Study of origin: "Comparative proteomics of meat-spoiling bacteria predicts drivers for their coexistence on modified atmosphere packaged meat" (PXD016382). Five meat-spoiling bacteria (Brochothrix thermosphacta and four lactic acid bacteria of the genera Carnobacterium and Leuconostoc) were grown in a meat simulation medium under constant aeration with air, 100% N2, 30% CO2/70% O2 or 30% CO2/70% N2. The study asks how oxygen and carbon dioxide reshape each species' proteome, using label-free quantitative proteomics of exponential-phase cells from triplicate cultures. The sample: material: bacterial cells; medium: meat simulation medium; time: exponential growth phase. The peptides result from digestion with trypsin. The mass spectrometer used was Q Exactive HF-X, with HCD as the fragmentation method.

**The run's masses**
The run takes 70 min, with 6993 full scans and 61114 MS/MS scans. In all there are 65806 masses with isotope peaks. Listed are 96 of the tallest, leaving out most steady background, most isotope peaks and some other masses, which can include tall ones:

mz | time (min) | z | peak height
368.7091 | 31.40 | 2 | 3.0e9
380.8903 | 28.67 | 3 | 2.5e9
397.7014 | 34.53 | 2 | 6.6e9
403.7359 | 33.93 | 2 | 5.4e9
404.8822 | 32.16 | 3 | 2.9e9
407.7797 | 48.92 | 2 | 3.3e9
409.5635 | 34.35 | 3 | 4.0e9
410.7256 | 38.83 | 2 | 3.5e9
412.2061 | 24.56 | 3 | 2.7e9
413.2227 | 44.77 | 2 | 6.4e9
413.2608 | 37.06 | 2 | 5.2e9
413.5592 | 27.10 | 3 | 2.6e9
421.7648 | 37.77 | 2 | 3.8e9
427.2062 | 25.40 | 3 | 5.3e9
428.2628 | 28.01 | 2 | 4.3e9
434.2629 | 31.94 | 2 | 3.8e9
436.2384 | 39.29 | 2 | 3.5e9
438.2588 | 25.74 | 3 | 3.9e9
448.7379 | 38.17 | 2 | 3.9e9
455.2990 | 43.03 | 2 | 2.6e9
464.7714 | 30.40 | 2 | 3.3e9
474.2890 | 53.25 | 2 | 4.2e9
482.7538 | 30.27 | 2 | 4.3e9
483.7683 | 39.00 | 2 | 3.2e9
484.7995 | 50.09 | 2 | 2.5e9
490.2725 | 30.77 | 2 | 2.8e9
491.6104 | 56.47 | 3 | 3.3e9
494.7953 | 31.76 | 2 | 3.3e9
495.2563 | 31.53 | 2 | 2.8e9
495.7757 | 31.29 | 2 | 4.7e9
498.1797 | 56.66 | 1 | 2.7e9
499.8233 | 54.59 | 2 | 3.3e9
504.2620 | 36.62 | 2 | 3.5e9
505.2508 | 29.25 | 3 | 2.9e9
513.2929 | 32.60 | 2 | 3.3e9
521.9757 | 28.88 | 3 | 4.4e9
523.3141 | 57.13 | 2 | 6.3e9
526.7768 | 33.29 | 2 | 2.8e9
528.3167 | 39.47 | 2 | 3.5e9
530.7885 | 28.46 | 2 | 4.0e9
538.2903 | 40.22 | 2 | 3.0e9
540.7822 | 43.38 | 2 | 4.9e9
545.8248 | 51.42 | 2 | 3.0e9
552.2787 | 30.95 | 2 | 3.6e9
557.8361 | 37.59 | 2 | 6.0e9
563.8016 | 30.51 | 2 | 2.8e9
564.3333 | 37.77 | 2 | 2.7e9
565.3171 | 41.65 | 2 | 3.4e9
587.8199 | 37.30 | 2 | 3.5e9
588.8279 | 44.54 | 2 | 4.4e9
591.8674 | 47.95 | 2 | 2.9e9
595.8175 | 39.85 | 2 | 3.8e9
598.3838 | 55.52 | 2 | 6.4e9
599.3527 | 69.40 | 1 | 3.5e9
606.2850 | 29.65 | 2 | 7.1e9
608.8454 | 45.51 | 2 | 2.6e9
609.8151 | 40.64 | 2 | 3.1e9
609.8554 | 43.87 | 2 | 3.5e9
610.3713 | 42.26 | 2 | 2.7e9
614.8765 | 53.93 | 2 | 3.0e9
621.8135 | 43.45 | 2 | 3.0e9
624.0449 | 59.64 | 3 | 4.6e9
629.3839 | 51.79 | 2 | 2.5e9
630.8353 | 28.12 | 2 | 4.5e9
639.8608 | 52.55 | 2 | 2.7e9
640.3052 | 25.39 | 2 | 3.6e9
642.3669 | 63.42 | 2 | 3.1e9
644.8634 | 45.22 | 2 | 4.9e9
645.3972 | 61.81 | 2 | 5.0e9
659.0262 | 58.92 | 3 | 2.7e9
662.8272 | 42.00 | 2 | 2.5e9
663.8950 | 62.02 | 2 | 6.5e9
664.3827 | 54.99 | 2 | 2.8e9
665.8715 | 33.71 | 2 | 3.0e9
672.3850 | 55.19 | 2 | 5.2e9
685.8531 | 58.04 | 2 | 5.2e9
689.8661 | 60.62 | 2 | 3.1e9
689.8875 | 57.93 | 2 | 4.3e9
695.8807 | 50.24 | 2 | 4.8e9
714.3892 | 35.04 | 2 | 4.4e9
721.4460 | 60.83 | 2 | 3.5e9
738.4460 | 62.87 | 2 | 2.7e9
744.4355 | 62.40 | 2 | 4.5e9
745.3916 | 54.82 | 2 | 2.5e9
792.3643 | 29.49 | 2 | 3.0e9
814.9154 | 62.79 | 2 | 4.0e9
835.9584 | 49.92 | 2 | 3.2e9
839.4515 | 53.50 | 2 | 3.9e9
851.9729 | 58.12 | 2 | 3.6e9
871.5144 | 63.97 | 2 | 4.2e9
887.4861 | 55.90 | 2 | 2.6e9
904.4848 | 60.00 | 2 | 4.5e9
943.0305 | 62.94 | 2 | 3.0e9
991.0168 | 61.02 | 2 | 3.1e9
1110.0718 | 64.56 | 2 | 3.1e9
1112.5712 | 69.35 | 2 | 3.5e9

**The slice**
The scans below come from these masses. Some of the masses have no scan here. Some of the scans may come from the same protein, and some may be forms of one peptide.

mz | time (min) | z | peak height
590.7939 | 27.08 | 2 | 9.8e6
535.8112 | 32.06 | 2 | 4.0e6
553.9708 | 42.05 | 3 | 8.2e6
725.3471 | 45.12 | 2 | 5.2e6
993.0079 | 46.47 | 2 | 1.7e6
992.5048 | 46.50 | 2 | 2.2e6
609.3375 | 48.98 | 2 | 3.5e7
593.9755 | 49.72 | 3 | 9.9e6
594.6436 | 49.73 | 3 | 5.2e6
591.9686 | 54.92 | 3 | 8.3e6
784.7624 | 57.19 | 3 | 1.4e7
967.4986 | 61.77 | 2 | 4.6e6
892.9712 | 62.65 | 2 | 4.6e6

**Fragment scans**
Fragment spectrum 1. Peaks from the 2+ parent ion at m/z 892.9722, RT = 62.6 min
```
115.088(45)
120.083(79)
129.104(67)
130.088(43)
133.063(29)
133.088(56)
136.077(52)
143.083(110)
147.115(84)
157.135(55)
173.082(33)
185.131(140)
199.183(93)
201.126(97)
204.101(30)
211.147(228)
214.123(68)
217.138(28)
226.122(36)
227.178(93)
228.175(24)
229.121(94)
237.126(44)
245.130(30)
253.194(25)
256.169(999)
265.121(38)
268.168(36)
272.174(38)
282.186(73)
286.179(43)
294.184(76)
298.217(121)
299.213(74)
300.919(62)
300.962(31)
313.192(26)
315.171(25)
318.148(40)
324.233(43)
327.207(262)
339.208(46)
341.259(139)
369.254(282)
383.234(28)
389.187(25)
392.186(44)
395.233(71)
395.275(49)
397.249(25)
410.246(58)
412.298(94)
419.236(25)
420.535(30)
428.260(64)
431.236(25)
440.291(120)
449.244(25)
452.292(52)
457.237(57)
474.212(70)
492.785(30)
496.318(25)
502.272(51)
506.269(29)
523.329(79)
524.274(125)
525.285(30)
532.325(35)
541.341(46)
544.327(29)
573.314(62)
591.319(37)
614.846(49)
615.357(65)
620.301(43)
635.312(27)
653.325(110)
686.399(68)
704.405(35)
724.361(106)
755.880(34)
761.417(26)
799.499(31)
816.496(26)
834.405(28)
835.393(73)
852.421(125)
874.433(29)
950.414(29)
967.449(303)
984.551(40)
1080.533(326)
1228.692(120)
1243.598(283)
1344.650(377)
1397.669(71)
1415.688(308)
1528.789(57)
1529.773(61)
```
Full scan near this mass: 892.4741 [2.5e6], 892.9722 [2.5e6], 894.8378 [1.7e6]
Assignment: AALLATYLDQAEETFK as its M+1 isotope - 99%
From: 5'-nucleotidase C-terminal domain-containing protein (MX635_09115, A0AAW8RED3)
Ions assigned: [(115.09, "a2"), (120.08, "immonium F"), (129.10, "y1-H2O"), (130.09, "y1-NH3"), (136.08, "immonium Y"), (143.08, "b2"), (147.12, "y1"), (157.14, "internal-AL-CO"), (185.13, "internal-AL"), (199.18, "internal-LL-CO"), (201.13, "internal-LD-CO"), (227.18, "internal-LL"), (228.18, "a3"), (229.12, "internal-LD"), (237.13, "internal-TY-CO"), (256.17, "b3"), (265.12, "internal-TY"), (268.17, "internal-LAT-H2O"), (286.18, "internal-LAT"), (294.18, "y2"), (298.22, "internal-ALL"), (341.26, "a4"), (369.25, "b4"), (392.19, "internal-YLD"), (395.23, "y3"), (412.30, "a5"), (440.29, "b5"), (449.24, "internal-LATY"), (506.27, "y4-H2O"), (523.33, "b6-H2O"), (524.27, "y4"), (541.34, "b6"), (635.31, "y5-H2O"), (653.33, "y5"), (686.40, "b7-H2O"), (704.41, "b7"), (724.36, "y6"), (755.88, "y13-H2O++"), (834.41, "y7-H2O"), (835.39, "y7-NH3"), (852.42, "y7"), (950.41, "y8-NH3"), (967.45, "y8"), (1080.53, "y9"), (1243.60, "y10"), (1344.65, "y11"), (1397.67, "y12-H2O"), (1415.69, "y12")]

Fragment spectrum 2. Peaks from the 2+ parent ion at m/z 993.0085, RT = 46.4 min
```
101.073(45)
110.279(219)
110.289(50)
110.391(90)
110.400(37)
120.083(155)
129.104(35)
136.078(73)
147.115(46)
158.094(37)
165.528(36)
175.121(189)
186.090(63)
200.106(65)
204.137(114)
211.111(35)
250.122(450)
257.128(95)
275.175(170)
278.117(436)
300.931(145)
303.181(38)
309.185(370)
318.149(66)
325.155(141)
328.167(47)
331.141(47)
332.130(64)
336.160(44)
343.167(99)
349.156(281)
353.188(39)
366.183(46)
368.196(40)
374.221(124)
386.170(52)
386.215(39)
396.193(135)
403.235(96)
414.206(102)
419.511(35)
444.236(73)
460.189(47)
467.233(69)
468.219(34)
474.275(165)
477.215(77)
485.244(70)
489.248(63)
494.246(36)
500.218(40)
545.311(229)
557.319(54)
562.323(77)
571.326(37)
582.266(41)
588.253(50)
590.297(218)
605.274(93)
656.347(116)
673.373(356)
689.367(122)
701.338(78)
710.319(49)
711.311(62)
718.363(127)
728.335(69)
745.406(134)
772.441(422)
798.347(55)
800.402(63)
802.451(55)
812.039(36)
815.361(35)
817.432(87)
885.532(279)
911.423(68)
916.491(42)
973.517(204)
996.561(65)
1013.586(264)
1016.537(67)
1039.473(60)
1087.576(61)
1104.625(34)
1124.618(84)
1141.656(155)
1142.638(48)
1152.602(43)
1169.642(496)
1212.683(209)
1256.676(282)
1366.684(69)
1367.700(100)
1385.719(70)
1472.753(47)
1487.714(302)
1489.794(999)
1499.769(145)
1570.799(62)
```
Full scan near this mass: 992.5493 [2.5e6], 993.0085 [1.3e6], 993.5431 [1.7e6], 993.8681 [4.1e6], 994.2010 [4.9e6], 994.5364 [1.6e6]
Assignment: EVNAANESPVGNLVTDAQR as its M+1 isotope - 99%
From: 5'-nucleotidase C-terminal domain-containing protein (MX635_09115, A0AAW8RED3)
Ions assigned: [(101.07, "immonium Q"), (158.09, "y1-NH3"), (175.12, "y1"), (211.11, "b2-H2O"), (257.13, "internal-NAA"), (303.18, "y2"), (325.16, "b3-H2O"), (343.17, "b3"), (368.20, "internal-PVGN"), (374.22, "y3"), (386.17, "internal-AANE"), (396.19, "b4-H2O"), (414.21, "b4"), (467.23, "b5-H2O"), (468.22, "b5-NH3"), (485.24, "b5"), (489.25, "y4"), (582.27, "b6-NH3"), (590.30, "y5"), (689.37, "y6"), (710.32, "b7-H2O"), (711.31, "b7-NH3"), (728.34, "b7"), (802.45, "y7"), (815.36, "b8"), (916.49, "y8"), (973.52, "y9"), (1152.60, "y11-NH3"), (1169.64, "y11"), (1256.68, "y12"), (1367.70, "y13-H2O"), (1385.72, "y13"), (1499.77, "y14"), (1570.80, "y15")]

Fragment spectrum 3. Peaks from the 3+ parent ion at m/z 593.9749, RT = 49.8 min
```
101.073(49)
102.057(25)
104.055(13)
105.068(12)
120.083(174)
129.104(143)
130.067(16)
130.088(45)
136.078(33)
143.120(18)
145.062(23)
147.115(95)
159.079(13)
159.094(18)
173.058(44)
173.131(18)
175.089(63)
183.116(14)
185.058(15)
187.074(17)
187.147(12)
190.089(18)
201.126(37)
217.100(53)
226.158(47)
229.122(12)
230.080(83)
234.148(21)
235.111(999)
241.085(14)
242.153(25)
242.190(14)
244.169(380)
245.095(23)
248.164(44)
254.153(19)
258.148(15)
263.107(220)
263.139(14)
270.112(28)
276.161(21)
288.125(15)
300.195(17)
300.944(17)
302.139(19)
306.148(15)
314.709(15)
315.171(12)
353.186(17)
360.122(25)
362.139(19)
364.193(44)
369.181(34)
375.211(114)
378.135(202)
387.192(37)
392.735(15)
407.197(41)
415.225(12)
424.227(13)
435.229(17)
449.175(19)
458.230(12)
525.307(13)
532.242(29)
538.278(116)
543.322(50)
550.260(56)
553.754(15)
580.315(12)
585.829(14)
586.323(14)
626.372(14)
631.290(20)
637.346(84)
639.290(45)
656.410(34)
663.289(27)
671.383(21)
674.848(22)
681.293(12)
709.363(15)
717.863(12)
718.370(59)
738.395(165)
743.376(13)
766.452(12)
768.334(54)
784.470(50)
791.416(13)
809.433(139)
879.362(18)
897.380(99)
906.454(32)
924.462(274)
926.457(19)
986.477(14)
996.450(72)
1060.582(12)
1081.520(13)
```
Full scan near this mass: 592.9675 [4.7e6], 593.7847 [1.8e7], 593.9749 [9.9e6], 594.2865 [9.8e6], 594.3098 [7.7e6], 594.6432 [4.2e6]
Assignment: IKDSVLQVEETMMEK - 90%
From: Endonuclease III (nth, A0A2R8A118)
Ions assigned: [(101.07, "immonium Q"), (102.06, "immonium E"), (104.06, "immonium M"), (129.10, "y1-H2O"), (130.07, "y2-NH3++"), (130.09, "y1-NH3"), (147.12, "y1"), (242.19, "b2"), (258.15, "y2-H2O"), (276.16, "y2"), (392.74, "b7++"), (407.20, "y3"), (525.31, "b5-H2O"), (543.32, "b5"), (553.75, "y9-H2O++"), (639.29, "y5"), (656.41, "b6"), (766.45, "b7-H2O"), (768.33, "y6"), (784.47, "b7"), (879.36, "y7-H2O"), (897.38, "y7"), (996.45, "y8")]
Probably co-isolated: DFDATVYMPK (2+, m/z 593.78): y2 244.17, b2 263.11, y3 375.21, b3 378.14, b4 449.18, y4 538.28, y5 637.35, y6 738.40, y7 809.43, y8 924.46

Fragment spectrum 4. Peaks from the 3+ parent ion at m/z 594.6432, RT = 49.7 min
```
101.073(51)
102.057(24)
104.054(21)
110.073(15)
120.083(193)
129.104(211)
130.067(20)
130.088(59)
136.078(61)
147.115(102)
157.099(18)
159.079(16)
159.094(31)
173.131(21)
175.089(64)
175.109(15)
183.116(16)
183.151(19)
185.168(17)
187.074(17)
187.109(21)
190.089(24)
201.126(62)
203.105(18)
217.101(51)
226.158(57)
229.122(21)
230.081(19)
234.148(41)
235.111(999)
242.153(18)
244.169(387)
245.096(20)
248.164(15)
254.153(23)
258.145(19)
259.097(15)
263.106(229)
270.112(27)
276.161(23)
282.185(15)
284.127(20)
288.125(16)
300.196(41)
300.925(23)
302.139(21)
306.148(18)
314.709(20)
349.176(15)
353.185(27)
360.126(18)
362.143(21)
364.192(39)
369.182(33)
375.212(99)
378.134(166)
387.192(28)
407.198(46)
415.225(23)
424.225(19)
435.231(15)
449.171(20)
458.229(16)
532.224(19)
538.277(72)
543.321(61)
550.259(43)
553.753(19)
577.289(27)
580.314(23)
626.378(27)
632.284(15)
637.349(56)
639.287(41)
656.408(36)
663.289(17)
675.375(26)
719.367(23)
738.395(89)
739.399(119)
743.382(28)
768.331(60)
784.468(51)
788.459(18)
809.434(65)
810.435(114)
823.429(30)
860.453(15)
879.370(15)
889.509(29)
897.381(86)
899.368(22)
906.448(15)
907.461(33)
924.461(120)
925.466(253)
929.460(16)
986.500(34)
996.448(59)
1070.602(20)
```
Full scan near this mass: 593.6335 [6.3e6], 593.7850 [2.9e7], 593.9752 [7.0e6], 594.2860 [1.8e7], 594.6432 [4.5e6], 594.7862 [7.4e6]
Assignment: IKDSVLQVEETMMEK as its M+2 isotope - 90%
From: Endonuclease III (nth, A0A2R8A118)
Ions assigned: [(101.07, "immonium Q"), (102.06, "immonium E"), (104.05, "immonium M"), (129.10, "y1-H2O"), (130.07, "y2-NH3++"), (130.09, "y1-NH3"), (147.12, "y1"), (258.15, "y2-H2O"), (276.16, "y2"), (407.20, "y3"), (543.32, "b5"), (553.75, "y9-H2O++"), (639.29, "y5"), (656.41, "b6"), (768.33, "y6"), (784.47, "b7"), (879.37, "y7-H2O"), (897.38, "y7"), (996.45, "y8")]

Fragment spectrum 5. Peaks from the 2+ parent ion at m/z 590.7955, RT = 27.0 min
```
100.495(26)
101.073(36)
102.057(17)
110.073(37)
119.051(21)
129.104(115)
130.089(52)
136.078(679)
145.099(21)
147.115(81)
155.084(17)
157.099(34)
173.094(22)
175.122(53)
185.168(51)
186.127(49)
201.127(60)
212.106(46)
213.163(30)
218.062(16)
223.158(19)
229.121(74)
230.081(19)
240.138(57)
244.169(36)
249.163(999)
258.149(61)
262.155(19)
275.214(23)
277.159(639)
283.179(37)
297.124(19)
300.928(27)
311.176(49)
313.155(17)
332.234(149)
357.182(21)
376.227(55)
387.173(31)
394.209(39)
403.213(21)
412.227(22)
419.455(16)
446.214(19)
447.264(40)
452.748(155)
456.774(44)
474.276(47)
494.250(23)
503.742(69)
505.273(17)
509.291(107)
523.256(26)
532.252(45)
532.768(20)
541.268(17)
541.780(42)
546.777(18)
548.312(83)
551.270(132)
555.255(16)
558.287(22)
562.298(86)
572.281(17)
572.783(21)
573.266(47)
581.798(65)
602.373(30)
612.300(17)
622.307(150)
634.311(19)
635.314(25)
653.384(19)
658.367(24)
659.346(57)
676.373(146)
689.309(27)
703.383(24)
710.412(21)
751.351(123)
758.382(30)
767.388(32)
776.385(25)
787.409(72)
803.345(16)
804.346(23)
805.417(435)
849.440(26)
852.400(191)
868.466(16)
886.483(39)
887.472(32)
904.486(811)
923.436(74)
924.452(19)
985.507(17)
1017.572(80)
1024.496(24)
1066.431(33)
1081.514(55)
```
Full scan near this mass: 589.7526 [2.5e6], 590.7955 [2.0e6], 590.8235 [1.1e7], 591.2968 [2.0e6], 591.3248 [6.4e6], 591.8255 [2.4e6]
Assignment: VGTATEAGTMSR - 99%
From: 5'-nucleotidase C-terminal domain-containing protein (MX635_09115, A0AAW8RED3)
Ions assigned: [(102.06, "immonium E"), (129.10, "a2"), (157.10, "b2"), (175.12, "y1"), (240.14, "b3-H2O"), (258.15, "b3"), (262.16, "y2"), (311.18, "b4-H2O"), (412.23, "b5-H2O"), (494.25, "y4"), (503.74, "y10-H2O++"), (532.25, "y11-H2O++"), (541.27, "b6-H2O"), (551.27, "y5"), (622.31, "y6"), (751.35, "y7"), (852.40, "y8"), (923.44, "y9"), (1024.50, "y10"), (1081.51, "y11")]
Probably co-isolated: YLVEQTDGKK (2+, m/z 590.82): y1 147.12, y2 275.21, b2 277.16, y3 332.23, b3 376.23, y4 447.26, b4 505.27, y5 548.31, y6 676.37, y7 805.42, y8 904.49, y9 1017.57

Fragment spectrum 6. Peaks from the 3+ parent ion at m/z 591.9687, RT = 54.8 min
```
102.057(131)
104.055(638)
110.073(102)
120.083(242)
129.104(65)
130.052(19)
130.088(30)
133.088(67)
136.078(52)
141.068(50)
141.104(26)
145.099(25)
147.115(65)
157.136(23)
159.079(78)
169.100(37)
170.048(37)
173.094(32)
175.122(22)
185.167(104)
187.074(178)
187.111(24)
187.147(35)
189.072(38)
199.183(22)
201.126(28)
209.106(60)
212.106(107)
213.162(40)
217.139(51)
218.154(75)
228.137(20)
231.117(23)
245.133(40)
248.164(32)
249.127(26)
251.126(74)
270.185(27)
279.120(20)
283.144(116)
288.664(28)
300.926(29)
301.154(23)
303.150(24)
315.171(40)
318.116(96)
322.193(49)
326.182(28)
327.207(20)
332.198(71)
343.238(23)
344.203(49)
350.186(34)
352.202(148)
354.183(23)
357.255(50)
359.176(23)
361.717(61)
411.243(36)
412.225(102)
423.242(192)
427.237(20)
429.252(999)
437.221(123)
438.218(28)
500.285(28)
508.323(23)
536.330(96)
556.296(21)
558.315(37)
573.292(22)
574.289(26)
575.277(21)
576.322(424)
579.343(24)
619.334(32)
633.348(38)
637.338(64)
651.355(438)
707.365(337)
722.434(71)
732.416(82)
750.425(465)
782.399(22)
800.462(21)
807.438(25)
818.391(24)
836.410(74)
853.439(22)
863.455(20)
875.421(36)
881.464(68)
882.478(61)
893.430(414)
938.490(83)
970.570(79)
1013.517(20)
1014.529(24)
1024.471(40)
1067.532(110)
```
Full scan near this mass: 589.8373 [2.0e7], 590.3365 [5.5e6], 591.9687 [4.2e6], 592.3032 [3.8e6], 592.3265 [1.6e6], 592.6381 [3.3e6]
Assignment: TIHAIDVMGEMFPNAK - 99%
From: Endonuclease III (nth, A0A2R8A118)
Ions assigned: [(102.06, "immonium E"), (104.06, "immonium M"), (110.07, "immonium H"), (120.08, "immonium F"), (129.10, "y1-H2O"), (130.09, "y1-NH3"), (147.12, "y1"), (159.08, "internal-GE-CO"), (187.07, "internal-GE"), (187.15, "a2"), (189.07, "internal-MG"), (201.13, "y2-NH3"), (209.11, "internal-HA"), (212.11, "internal-PN"), (218.15, "y2"), (245.13, "internal-FP"), (251.13, "internal-MF-CO"), (279.12, "internal-MF"), (283.14, "internal-PNA"), (288.66, "y5++"), (315.17, "y3-NH3"), (318.12, "internal-MGE"), (322.19, "internal-IHA"), (326.18, "b6++"), (332.20, "y3"), (352.20, "b3"), (354.18, "y6++"), (359.18, "internal-FPN"), (411.24, "y4-H2O"), (412.23, "y4-NH3"), (423.24, "b4"), (429.25, "y4"), (437.22, "internal-HAID"), (438.22, "y8-H2O++"), (536.33, "b5"), (576.32, "y5"), (633.35, "b6-H2O"), (651.36, "b6"), (707.37, "y6"), (722.43, "a7"), (732.42, "b7-H2O"), (750.43, "b7"), (818.39, "y7-H2O"), (836.41, "y7"), (863.46, "b8-H2O"), (875.42, "y8-H2O"), (881.46, "b8"), (893.43, "y8"), (938.49, "b9"), (1024.47, "y9"), (1067.53, "b10")]

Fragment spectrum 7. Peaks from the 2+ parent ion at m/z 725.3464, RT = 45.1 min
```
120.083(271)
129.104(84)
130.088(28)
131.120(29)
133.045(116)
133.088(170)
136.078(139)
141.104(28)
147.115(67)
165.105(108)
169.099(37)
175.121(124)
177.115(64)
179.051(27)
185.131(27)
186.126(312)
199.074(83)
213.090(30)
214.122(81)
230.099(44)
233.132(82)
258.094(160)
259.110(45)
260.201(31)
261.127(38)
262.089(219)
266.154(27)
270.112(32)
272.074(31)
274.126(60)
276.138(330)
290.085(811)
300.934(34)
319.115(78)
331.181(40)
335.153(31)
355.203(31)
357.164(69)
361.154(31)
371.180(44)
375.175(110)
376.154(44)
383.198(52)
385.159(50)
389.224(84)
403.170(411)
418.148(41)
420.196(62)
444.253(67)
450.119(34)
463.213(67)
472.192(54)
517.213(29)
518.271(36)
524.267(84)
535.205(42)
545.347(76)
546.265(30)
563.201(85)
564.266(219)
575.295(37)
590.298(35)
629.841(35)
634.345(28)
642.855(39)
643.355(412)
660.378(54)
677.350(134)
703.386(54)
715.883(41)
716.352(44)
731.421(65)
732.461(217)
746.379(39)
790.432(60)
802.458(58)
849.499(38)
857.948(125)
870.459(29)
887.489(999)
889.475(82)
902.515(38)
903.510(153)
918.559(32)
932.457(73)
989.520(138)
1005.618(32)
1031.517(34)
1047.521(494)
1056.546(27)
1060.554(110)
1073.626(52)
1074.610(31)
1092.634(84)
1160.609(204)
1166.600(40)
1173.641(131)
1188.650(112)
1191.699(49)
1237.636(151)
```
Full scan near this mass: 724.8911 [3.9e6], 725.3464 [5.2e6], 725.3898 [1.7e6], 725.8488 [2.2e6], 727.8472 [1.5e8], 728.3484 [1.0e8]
Assignment: C[Carbamidomethyl]EIC[Carbamidomethyl]PLLTQC[Carbamidomethyl]R - 99%
From: Endonuclease III (nth, A0A2R8A118)
Ions assigned: [(133.05, "a1"), (175.12, "y1"), (230.10, "internal-C[Carbamidomethyl]P-CO"), (258.09, "internal-C[Carbamidomethyl]P"), (262.09, "a2"), (272.07, "b2-H2O"), (274.13, "internal-IC[Carbamidomethyl]"), (290.09, "b2"), (335.15, "y2"), (371.18, "internal-IC[Carbamidomethyl]P"), (375.18, "a3"), (385.16, "b3-H2O"), (403.17, "b3"), (444.25, "y7++"), (463.21, "y3"), (524.27, "y8++"), (535.21, "a4"), (563.20, "b4"), (564.27, "y4"), (677.35, "y5"), (790.43, "y6"), (870.46, "y7-NH3"), (887.49, "y7"), (1047.52, "y8"), (1160.61, "y9")]

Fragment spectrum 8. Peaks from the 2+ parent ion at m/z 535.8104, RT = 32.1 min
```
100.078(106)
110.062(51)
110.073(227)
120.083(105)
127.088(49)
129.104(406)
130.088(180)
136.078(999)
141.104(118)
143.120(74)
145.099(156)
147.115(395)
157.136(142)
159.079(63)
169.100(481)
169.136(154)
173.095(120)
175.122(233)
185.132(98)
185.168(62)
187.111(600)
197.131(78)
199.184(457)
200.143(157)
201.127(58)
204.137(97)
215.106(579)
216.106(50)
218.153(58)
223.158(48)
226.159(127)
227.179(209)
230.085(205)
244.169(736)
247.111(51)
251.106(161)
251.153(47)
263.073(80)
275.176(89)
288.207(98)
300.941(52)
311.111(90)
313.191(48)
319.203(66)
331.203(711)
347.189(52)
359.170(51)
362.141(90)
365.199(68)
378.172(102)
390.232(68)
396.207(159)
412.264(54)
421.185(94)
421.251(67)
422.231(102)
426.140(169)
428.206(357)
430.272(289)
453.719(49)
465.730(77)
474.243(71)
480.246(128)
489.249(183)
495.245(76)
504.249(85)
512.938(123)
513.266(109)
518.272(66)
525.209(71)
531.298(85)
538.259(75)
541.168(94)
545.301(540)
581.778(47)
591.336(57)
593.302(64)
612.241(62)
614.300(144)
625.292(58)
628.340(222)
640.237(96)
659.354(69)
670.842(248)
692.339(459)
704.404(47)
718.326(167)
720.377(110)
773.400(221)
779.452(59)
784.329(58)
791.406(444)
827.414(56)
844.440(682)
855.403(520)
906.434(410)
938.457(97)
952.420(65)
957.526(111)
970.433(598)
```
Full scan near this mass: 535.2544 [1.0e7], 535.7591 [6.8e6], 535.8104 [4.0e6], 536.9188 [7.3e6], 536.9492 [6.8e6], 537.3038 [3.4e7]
Assignment: ILANQNEIR - 90%
From: GHKL domain-containing protein (MX635_07395, A0AAW8RBG0)
Ions assigned: [(175.12, "y1"), (199.18, "a2"), (227.18, "b2"), (288.21, "y2"), (412.26, "b4"), (531.30, "y4"), (659.35, "y5"), (773.40, "y6"), (827.41, "y7-NH3"), (844.44, "y7"), (957.53, "y8")]
Probably co-isolated: VDYM[Oxidation]DVSPK (2+, m/z 535.25): y1 147.12, b2 215.11, y2 244.17, y3 331.20, b3 378.17, y4 430.27, b4 525.21, y5 545.30, b5 640.24, y6 692.34, y7 855.40, y8 970.43

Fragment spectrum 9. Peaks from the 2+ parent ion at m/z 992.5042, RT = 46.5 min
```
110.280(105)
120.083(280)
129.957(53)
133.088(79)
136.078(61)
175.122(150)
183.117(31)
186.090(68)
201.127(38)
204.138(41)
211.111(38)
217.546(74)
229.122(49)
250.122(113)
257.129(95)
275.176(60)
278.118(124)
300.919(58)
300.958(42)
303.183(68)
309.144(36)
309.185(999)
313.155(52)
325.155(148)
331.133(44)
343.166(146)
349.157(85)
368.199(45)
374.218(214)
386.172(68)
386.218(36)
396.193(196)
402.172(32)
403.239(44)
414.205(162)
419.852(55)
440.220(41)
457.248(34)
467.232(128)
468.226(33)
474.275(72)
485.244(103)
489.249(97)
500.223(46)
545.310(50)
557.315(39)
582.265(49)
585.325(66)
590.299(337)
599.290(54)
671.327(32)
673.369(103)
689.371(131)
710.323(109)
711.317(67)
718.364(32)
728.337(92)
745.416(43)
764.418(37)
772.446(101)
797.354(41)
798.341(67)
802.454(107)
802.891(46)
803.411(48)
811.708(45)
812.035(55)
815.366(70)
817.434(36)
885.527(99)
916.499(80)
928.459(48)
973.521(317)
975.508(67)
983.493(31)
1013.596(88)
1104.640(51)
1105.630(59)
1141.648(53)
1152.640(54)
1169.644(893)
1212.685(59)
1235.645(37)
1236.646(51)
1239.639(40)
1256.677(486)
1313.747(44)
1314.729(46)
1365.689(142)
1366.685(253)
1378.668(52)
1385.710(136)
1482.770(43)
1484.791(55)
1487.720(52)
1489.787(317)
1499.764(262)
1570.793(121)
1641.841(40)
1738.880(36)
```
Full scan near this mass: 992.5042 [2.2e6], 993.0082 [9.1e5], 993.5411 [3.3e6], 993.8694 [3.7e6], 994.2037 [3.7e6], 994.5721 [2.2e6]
Assignment: EVNAANESPVGNLVTDAQR - 99%
From: 5'-nucleotidase C-terminal domain-containing protein (MX635_09115, A0AAW8RED3)
Ions assigned: [(175.12, "y1"), (186.09, "internal-NA"), (201.13, "a2"), (211.11, "b2-H2O"), (229.12, "b2"), (257.13, "internal-NAA"), (303.18, "y2"), (325.16, "b3-H2O"), (331.13, "internal-NES"), (343.17, "b3"), (368.20, "internal-PVGN"), (374.22, "y3"), (386.17, "internal-AANE"), (396.19, "b4-H2O"), (414.21, "b4"), (457.25, "a5"), (467.23, "b5-H2O"), (485.24, "b5"), (489.25, "y4"), (582.27, "b6-NH3"), (585.33, "y11++"), (590.30, "y5"), (599.29, "b6"), (689.37, "y6"), (710.32, "b7-H2O"), (728.34, "b7"), (797.35, "b8-H2O"), (798.34, "b8-NH3"), (802.45, "y7"), (815.37, "b8"), (916.50, "y8"), (973.52, "y9"), (983.49, "prec-H2O++"), (1169.64, "y11"), (1256.68, "y12"), (1499.76, "y14"), (1570.79, "y15"), (1641.84, "y16")]

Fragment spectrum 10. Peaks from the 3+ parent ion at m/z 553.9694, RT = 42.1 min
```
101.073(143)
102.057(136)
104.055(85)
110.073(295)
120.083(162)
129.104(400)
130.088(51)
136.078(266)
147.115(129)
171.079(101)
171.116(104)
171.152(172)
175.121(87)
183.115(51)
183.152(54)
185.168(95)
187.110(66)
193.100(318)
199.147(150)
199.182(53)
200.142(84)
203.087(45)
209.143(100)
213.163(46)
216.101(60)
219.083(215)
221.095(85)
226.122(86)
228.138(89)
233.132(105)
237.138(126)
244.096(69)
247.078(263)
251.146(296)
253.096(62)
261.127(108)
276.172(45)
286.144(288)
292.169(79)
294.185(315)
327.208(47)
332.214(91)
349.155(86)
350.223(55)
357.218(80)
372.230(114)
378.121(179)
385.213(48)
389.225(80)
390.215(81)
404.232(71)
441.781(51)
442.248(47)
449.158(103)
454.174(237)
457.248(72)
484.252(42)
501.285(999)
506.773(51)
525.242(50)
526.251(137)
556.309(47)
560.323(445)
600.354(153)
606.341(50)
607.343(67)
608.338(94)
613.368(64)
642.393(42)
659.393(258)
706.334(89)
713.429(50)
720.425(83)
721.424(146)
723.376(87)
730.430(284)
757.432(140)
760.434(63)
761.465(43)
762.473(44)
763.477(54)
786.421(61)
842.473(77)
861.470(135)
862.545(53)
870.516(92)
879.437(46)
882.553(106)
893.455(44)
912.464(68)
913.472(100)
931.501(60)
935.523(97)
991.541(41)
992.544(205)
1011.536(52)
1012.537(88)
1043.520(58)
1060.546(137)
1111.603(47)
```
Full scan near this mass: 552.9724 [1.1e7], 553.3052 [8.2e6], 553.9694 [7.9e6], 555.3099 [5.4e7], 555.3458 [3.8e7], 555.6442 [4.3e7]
Assignment: KLLEEFNGEVPQTR - 90% or KLIEEFNGEVPQTR - 10%
I/L variants: identical fragment masses.
From: Endonuclease III (nth, A0A2R8A118)
Ions assigned (top candidate): [(101.07, "immonium Q"), (102.06, "immonium E"), (120.08, "immonium F"), (175.12, "y1"), (251.15, "y4++"), (276.17, "y2"), (286.14, "internal-GEV"), (292.17, "y5-NH3++"), (404.23, "y3"), (457.25, "b8-H2O++"), (501.29, "y4"), (600.35, "y5"), (613.37, "b5"), (760.43, "b6"), (786.42, "y7"), (931.50, "b8"), (1043.52, "b9-NH3"), (1060.55, "b9")]

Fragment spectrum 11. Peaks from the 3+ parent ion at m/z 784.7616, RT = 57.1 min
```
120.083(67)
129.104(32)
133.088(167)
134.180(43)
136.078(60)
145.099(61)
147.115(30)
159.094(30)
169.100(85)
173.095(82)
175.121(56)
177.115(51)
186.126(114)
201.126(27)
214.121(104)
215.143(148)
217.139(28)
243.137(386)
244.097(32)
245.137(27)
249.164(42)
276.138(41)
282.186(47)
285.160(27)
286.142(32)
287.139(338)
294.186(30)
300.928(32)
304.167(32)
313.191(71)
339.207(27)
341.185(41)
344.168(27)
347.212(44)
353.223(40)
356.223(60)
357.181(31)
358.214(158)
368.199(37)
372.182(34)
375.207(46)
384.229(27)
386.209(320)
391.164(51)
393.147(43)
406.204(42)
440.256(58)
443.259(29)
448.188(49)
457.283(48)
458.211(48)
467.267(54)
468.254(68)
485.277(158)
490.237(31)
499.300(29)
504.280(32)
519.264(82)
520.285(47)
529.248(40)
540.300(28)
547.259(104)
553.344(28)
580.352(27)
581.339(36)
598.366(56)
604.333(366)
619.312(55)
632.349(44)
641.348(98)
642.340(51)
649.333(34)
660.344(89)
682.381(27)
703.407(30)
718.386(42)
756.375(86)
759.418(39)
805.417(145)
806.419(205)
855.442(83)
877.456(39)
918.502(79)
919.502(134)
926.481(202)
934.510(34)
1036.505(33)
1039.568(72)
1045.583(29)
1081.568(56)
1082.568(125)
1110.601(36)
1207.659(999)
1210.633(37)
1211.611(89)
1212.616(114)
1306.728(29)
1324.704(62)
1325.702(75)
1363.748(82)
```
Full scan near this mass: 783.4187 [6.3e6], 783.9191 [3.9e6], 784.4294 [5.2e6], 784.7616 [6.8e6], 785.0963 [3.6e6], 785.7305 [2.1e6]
Assignment: TANVVLGDAFGVPAIAVDTHVER as its M+1 isotope - 99%
From: Endonuclease III (nth, A0A2R8A118)
Ions assigned: [(120.08, "immonium F"), (145.10, "a2"), (169.10, "internal-PA"), (173.10, "b2"), (175.12, "y1"), (186.13, "internal-NV-CO"), (214.12, "internal-NV"), (244.10, "internal-GDA"), (276.14, "internal-AFG"), (282.19, "internal-PAI"), (285.16, "internal-ANV"), (286.14, "internal-LGD"), (287.14, "b3"), (304.17, "y2"), (313.19, "internal-NVV"), (353.22, "internal-PAIA"), (357.18, "internal-LGDA"), (358.21, "a4"), (368.20, "b4-H2O"), (375.21, "internal-AFGV"), (384.23, "internal-ANVV"), (386.21, "b4"), (391.16, "internal-GDAF"), (457.28, "a5"), (467.27, "b5-H2O"), (468.25, "b5-NH3"), (485.28, "b5"), (520.29, "y9++"), (540.30, "y4"), (580.35, "b6-H2O"), (581.34, "b6-NH3"), (598.37, "b6"), (604.33, "y11++"), (641.35, "y5"), (682.38, "y13++"), (756.38, "y6"), (855.44, "y7"), (877.46, "y17++"), (926.48, "y8"), (1039.57, "y9"), (1081.57, "y21-NH3++"), (1110.60, "y10"), (1207.66, "y11"), (1306.73, "y12"), (1363.75, "y13")]

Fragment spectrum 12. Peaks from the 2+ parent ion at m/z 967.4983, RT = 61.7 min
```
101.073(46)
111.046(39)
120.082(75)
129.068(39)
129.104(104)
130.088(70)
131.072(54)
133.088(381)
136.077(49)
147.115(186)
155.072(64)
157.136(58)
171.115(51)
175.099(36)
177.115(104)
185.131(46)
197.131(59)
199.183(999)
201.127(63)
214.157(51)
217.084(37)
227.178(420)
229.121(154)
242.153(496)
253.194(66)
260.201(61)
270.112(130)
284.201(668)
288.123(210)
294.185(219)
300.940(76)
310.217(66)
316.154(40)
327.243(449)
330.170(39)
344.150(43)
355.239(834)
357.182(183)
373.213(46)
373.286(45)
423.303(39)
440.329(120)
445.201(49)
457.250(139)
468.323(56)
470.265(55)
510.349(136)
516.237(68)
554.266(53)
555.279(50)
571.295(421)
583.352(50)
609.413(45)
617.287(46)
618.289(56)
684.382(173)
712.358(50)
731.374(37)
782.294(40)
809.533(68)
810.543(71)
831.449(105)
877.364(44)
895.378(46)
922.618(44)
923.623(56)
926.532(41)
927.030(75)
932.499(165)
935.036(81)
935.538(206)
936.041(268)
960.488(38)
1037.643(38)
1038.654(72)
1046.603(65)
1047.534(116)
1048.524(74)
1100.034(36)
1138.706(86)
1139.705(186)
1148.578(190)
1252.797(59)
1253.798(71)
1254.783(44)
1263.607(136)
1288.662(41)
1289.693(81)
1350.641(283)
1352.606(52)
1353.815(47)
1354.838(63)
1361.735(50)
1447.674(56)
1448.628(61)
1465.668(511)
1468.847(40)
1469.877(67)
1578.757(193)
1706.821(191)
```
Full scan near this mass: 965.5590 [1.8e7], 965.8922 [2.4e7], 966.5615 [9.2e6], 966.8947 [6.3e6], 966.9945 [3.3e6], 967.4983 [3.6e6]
Assignment: LIGAIDSDTDTFINYFK as its M+1 isotope - 99%
From: 5'-nucleotidase C-terminal domain-containing protein (MX635_09115, A0AAW8RED3)
Ions assigned: [(101.07, "internal-GA-CO"), (120.08, "immonium F"), (129.07, "internal-GA"), (129.10, "y1-H2O"), (130.09, "y1-NH3"), (136.08, "immonium Y"), (147.12, "y1"), (157.14, "internal-AI-CO"), (171.12, "internal-IG"), (185.13, "internal-AI"), (199.18, "a2"), (201.13, "internal-ID-CO"), (217.08, "internal-DT"), (227.18, "b2"), (229.12, "internal-ID"), (242.15, "internal-IGA"), (284.20, "b3"), (294.19, "y2"), (316.15, "internal-IDS"), (327.24, "a4"), (355.24, "b4"), (357.18, "internal-GAID"), (440.33, "a5"), (457.25, "y3"), (468.32, "b5"), (554.27, "y4-NH3"), (571.30, "y4"), (583.35, "b6"), (684.38, "y5"), (831.45, "y6"), (932.50, "y7"), (1047.53, "y8"), (1148.58, "y9"), (1263.61, "y10"), (1350.64, "y11"), (1448.63, "y12-NH3"), (1465.67, "y12"), (1578.76, "y13"), (1706.82, "y15")]

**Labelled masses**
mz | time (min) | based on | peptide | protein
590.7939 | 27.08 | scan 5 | VGTATEAGTMSR | 5'-nucleotidase C-terminal domain-containing protein (A0AAW8RED3)
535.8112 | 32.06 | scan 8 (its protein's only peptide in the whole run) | ILANQNEIR | GHKL domain-containing protein (A0AAW8RBG0) (rests on one peptide)
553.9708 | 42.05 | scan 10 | KLLEEFNGEVPQTR | nth
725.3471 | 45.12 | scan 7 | C[Carbamidomethyl]EIC[Carbamidomethyl]PLLTQC[Carbamidomethyl]R | nth
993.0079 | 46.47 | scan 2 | EVNAANESPVGNLVTDAQR as its M+1 isotope | 5'-nucleotidase C-terminal domain-containing protein (A0AAW8RED3)
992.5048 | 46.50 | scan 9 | EVNAANESPVGNLVTDAQR | 5'-nucleotidase C-terminal domain-containing protein (A0AAW8RED3)
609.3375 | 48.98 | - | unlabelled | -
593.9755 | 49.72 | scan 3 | IKDSVLQVEETMMEK | nth
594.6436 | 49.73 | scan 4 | IKDSVLQVEETMMEK as its M+2 isotope | nth
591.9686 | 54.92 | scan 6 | TIHAIDVMGEMFPNAK | nth
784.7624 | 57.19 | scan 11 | TANVVLGDAFGVPAIAVDTHVER as its M+1 isotope | nth
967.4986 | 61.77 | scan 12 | LIGAIDSDTDTFINYFK as its M+1 isotope | 5'-nucleotidase C-terminal domain-containing protein (A0AAW8RED3)
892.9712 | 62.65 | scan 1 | AALLATYLDQAEETFK as its M+1 isotope | 5'-nucleotidase C-terminal domain-containing protein (A0AAW8RED3)

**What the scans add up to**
- Scans 1, 2, 5, 9 and 12: 4 peptides of 5'-nucleotidase C-terminal domain-containing protein (MX635_09115, A0AAW8RED3). These scans cover residues 82-97, 391-421 and 555-571 of its 773 residues.
- Scans 3, 4, 6, 7, 10 and 11: 5 peptides of Endonuclease III (nth, A0A2R8A118). These scans cover residues 7-22, 96-109, 122-144, 154-168 and 196-206 of its 214 residues.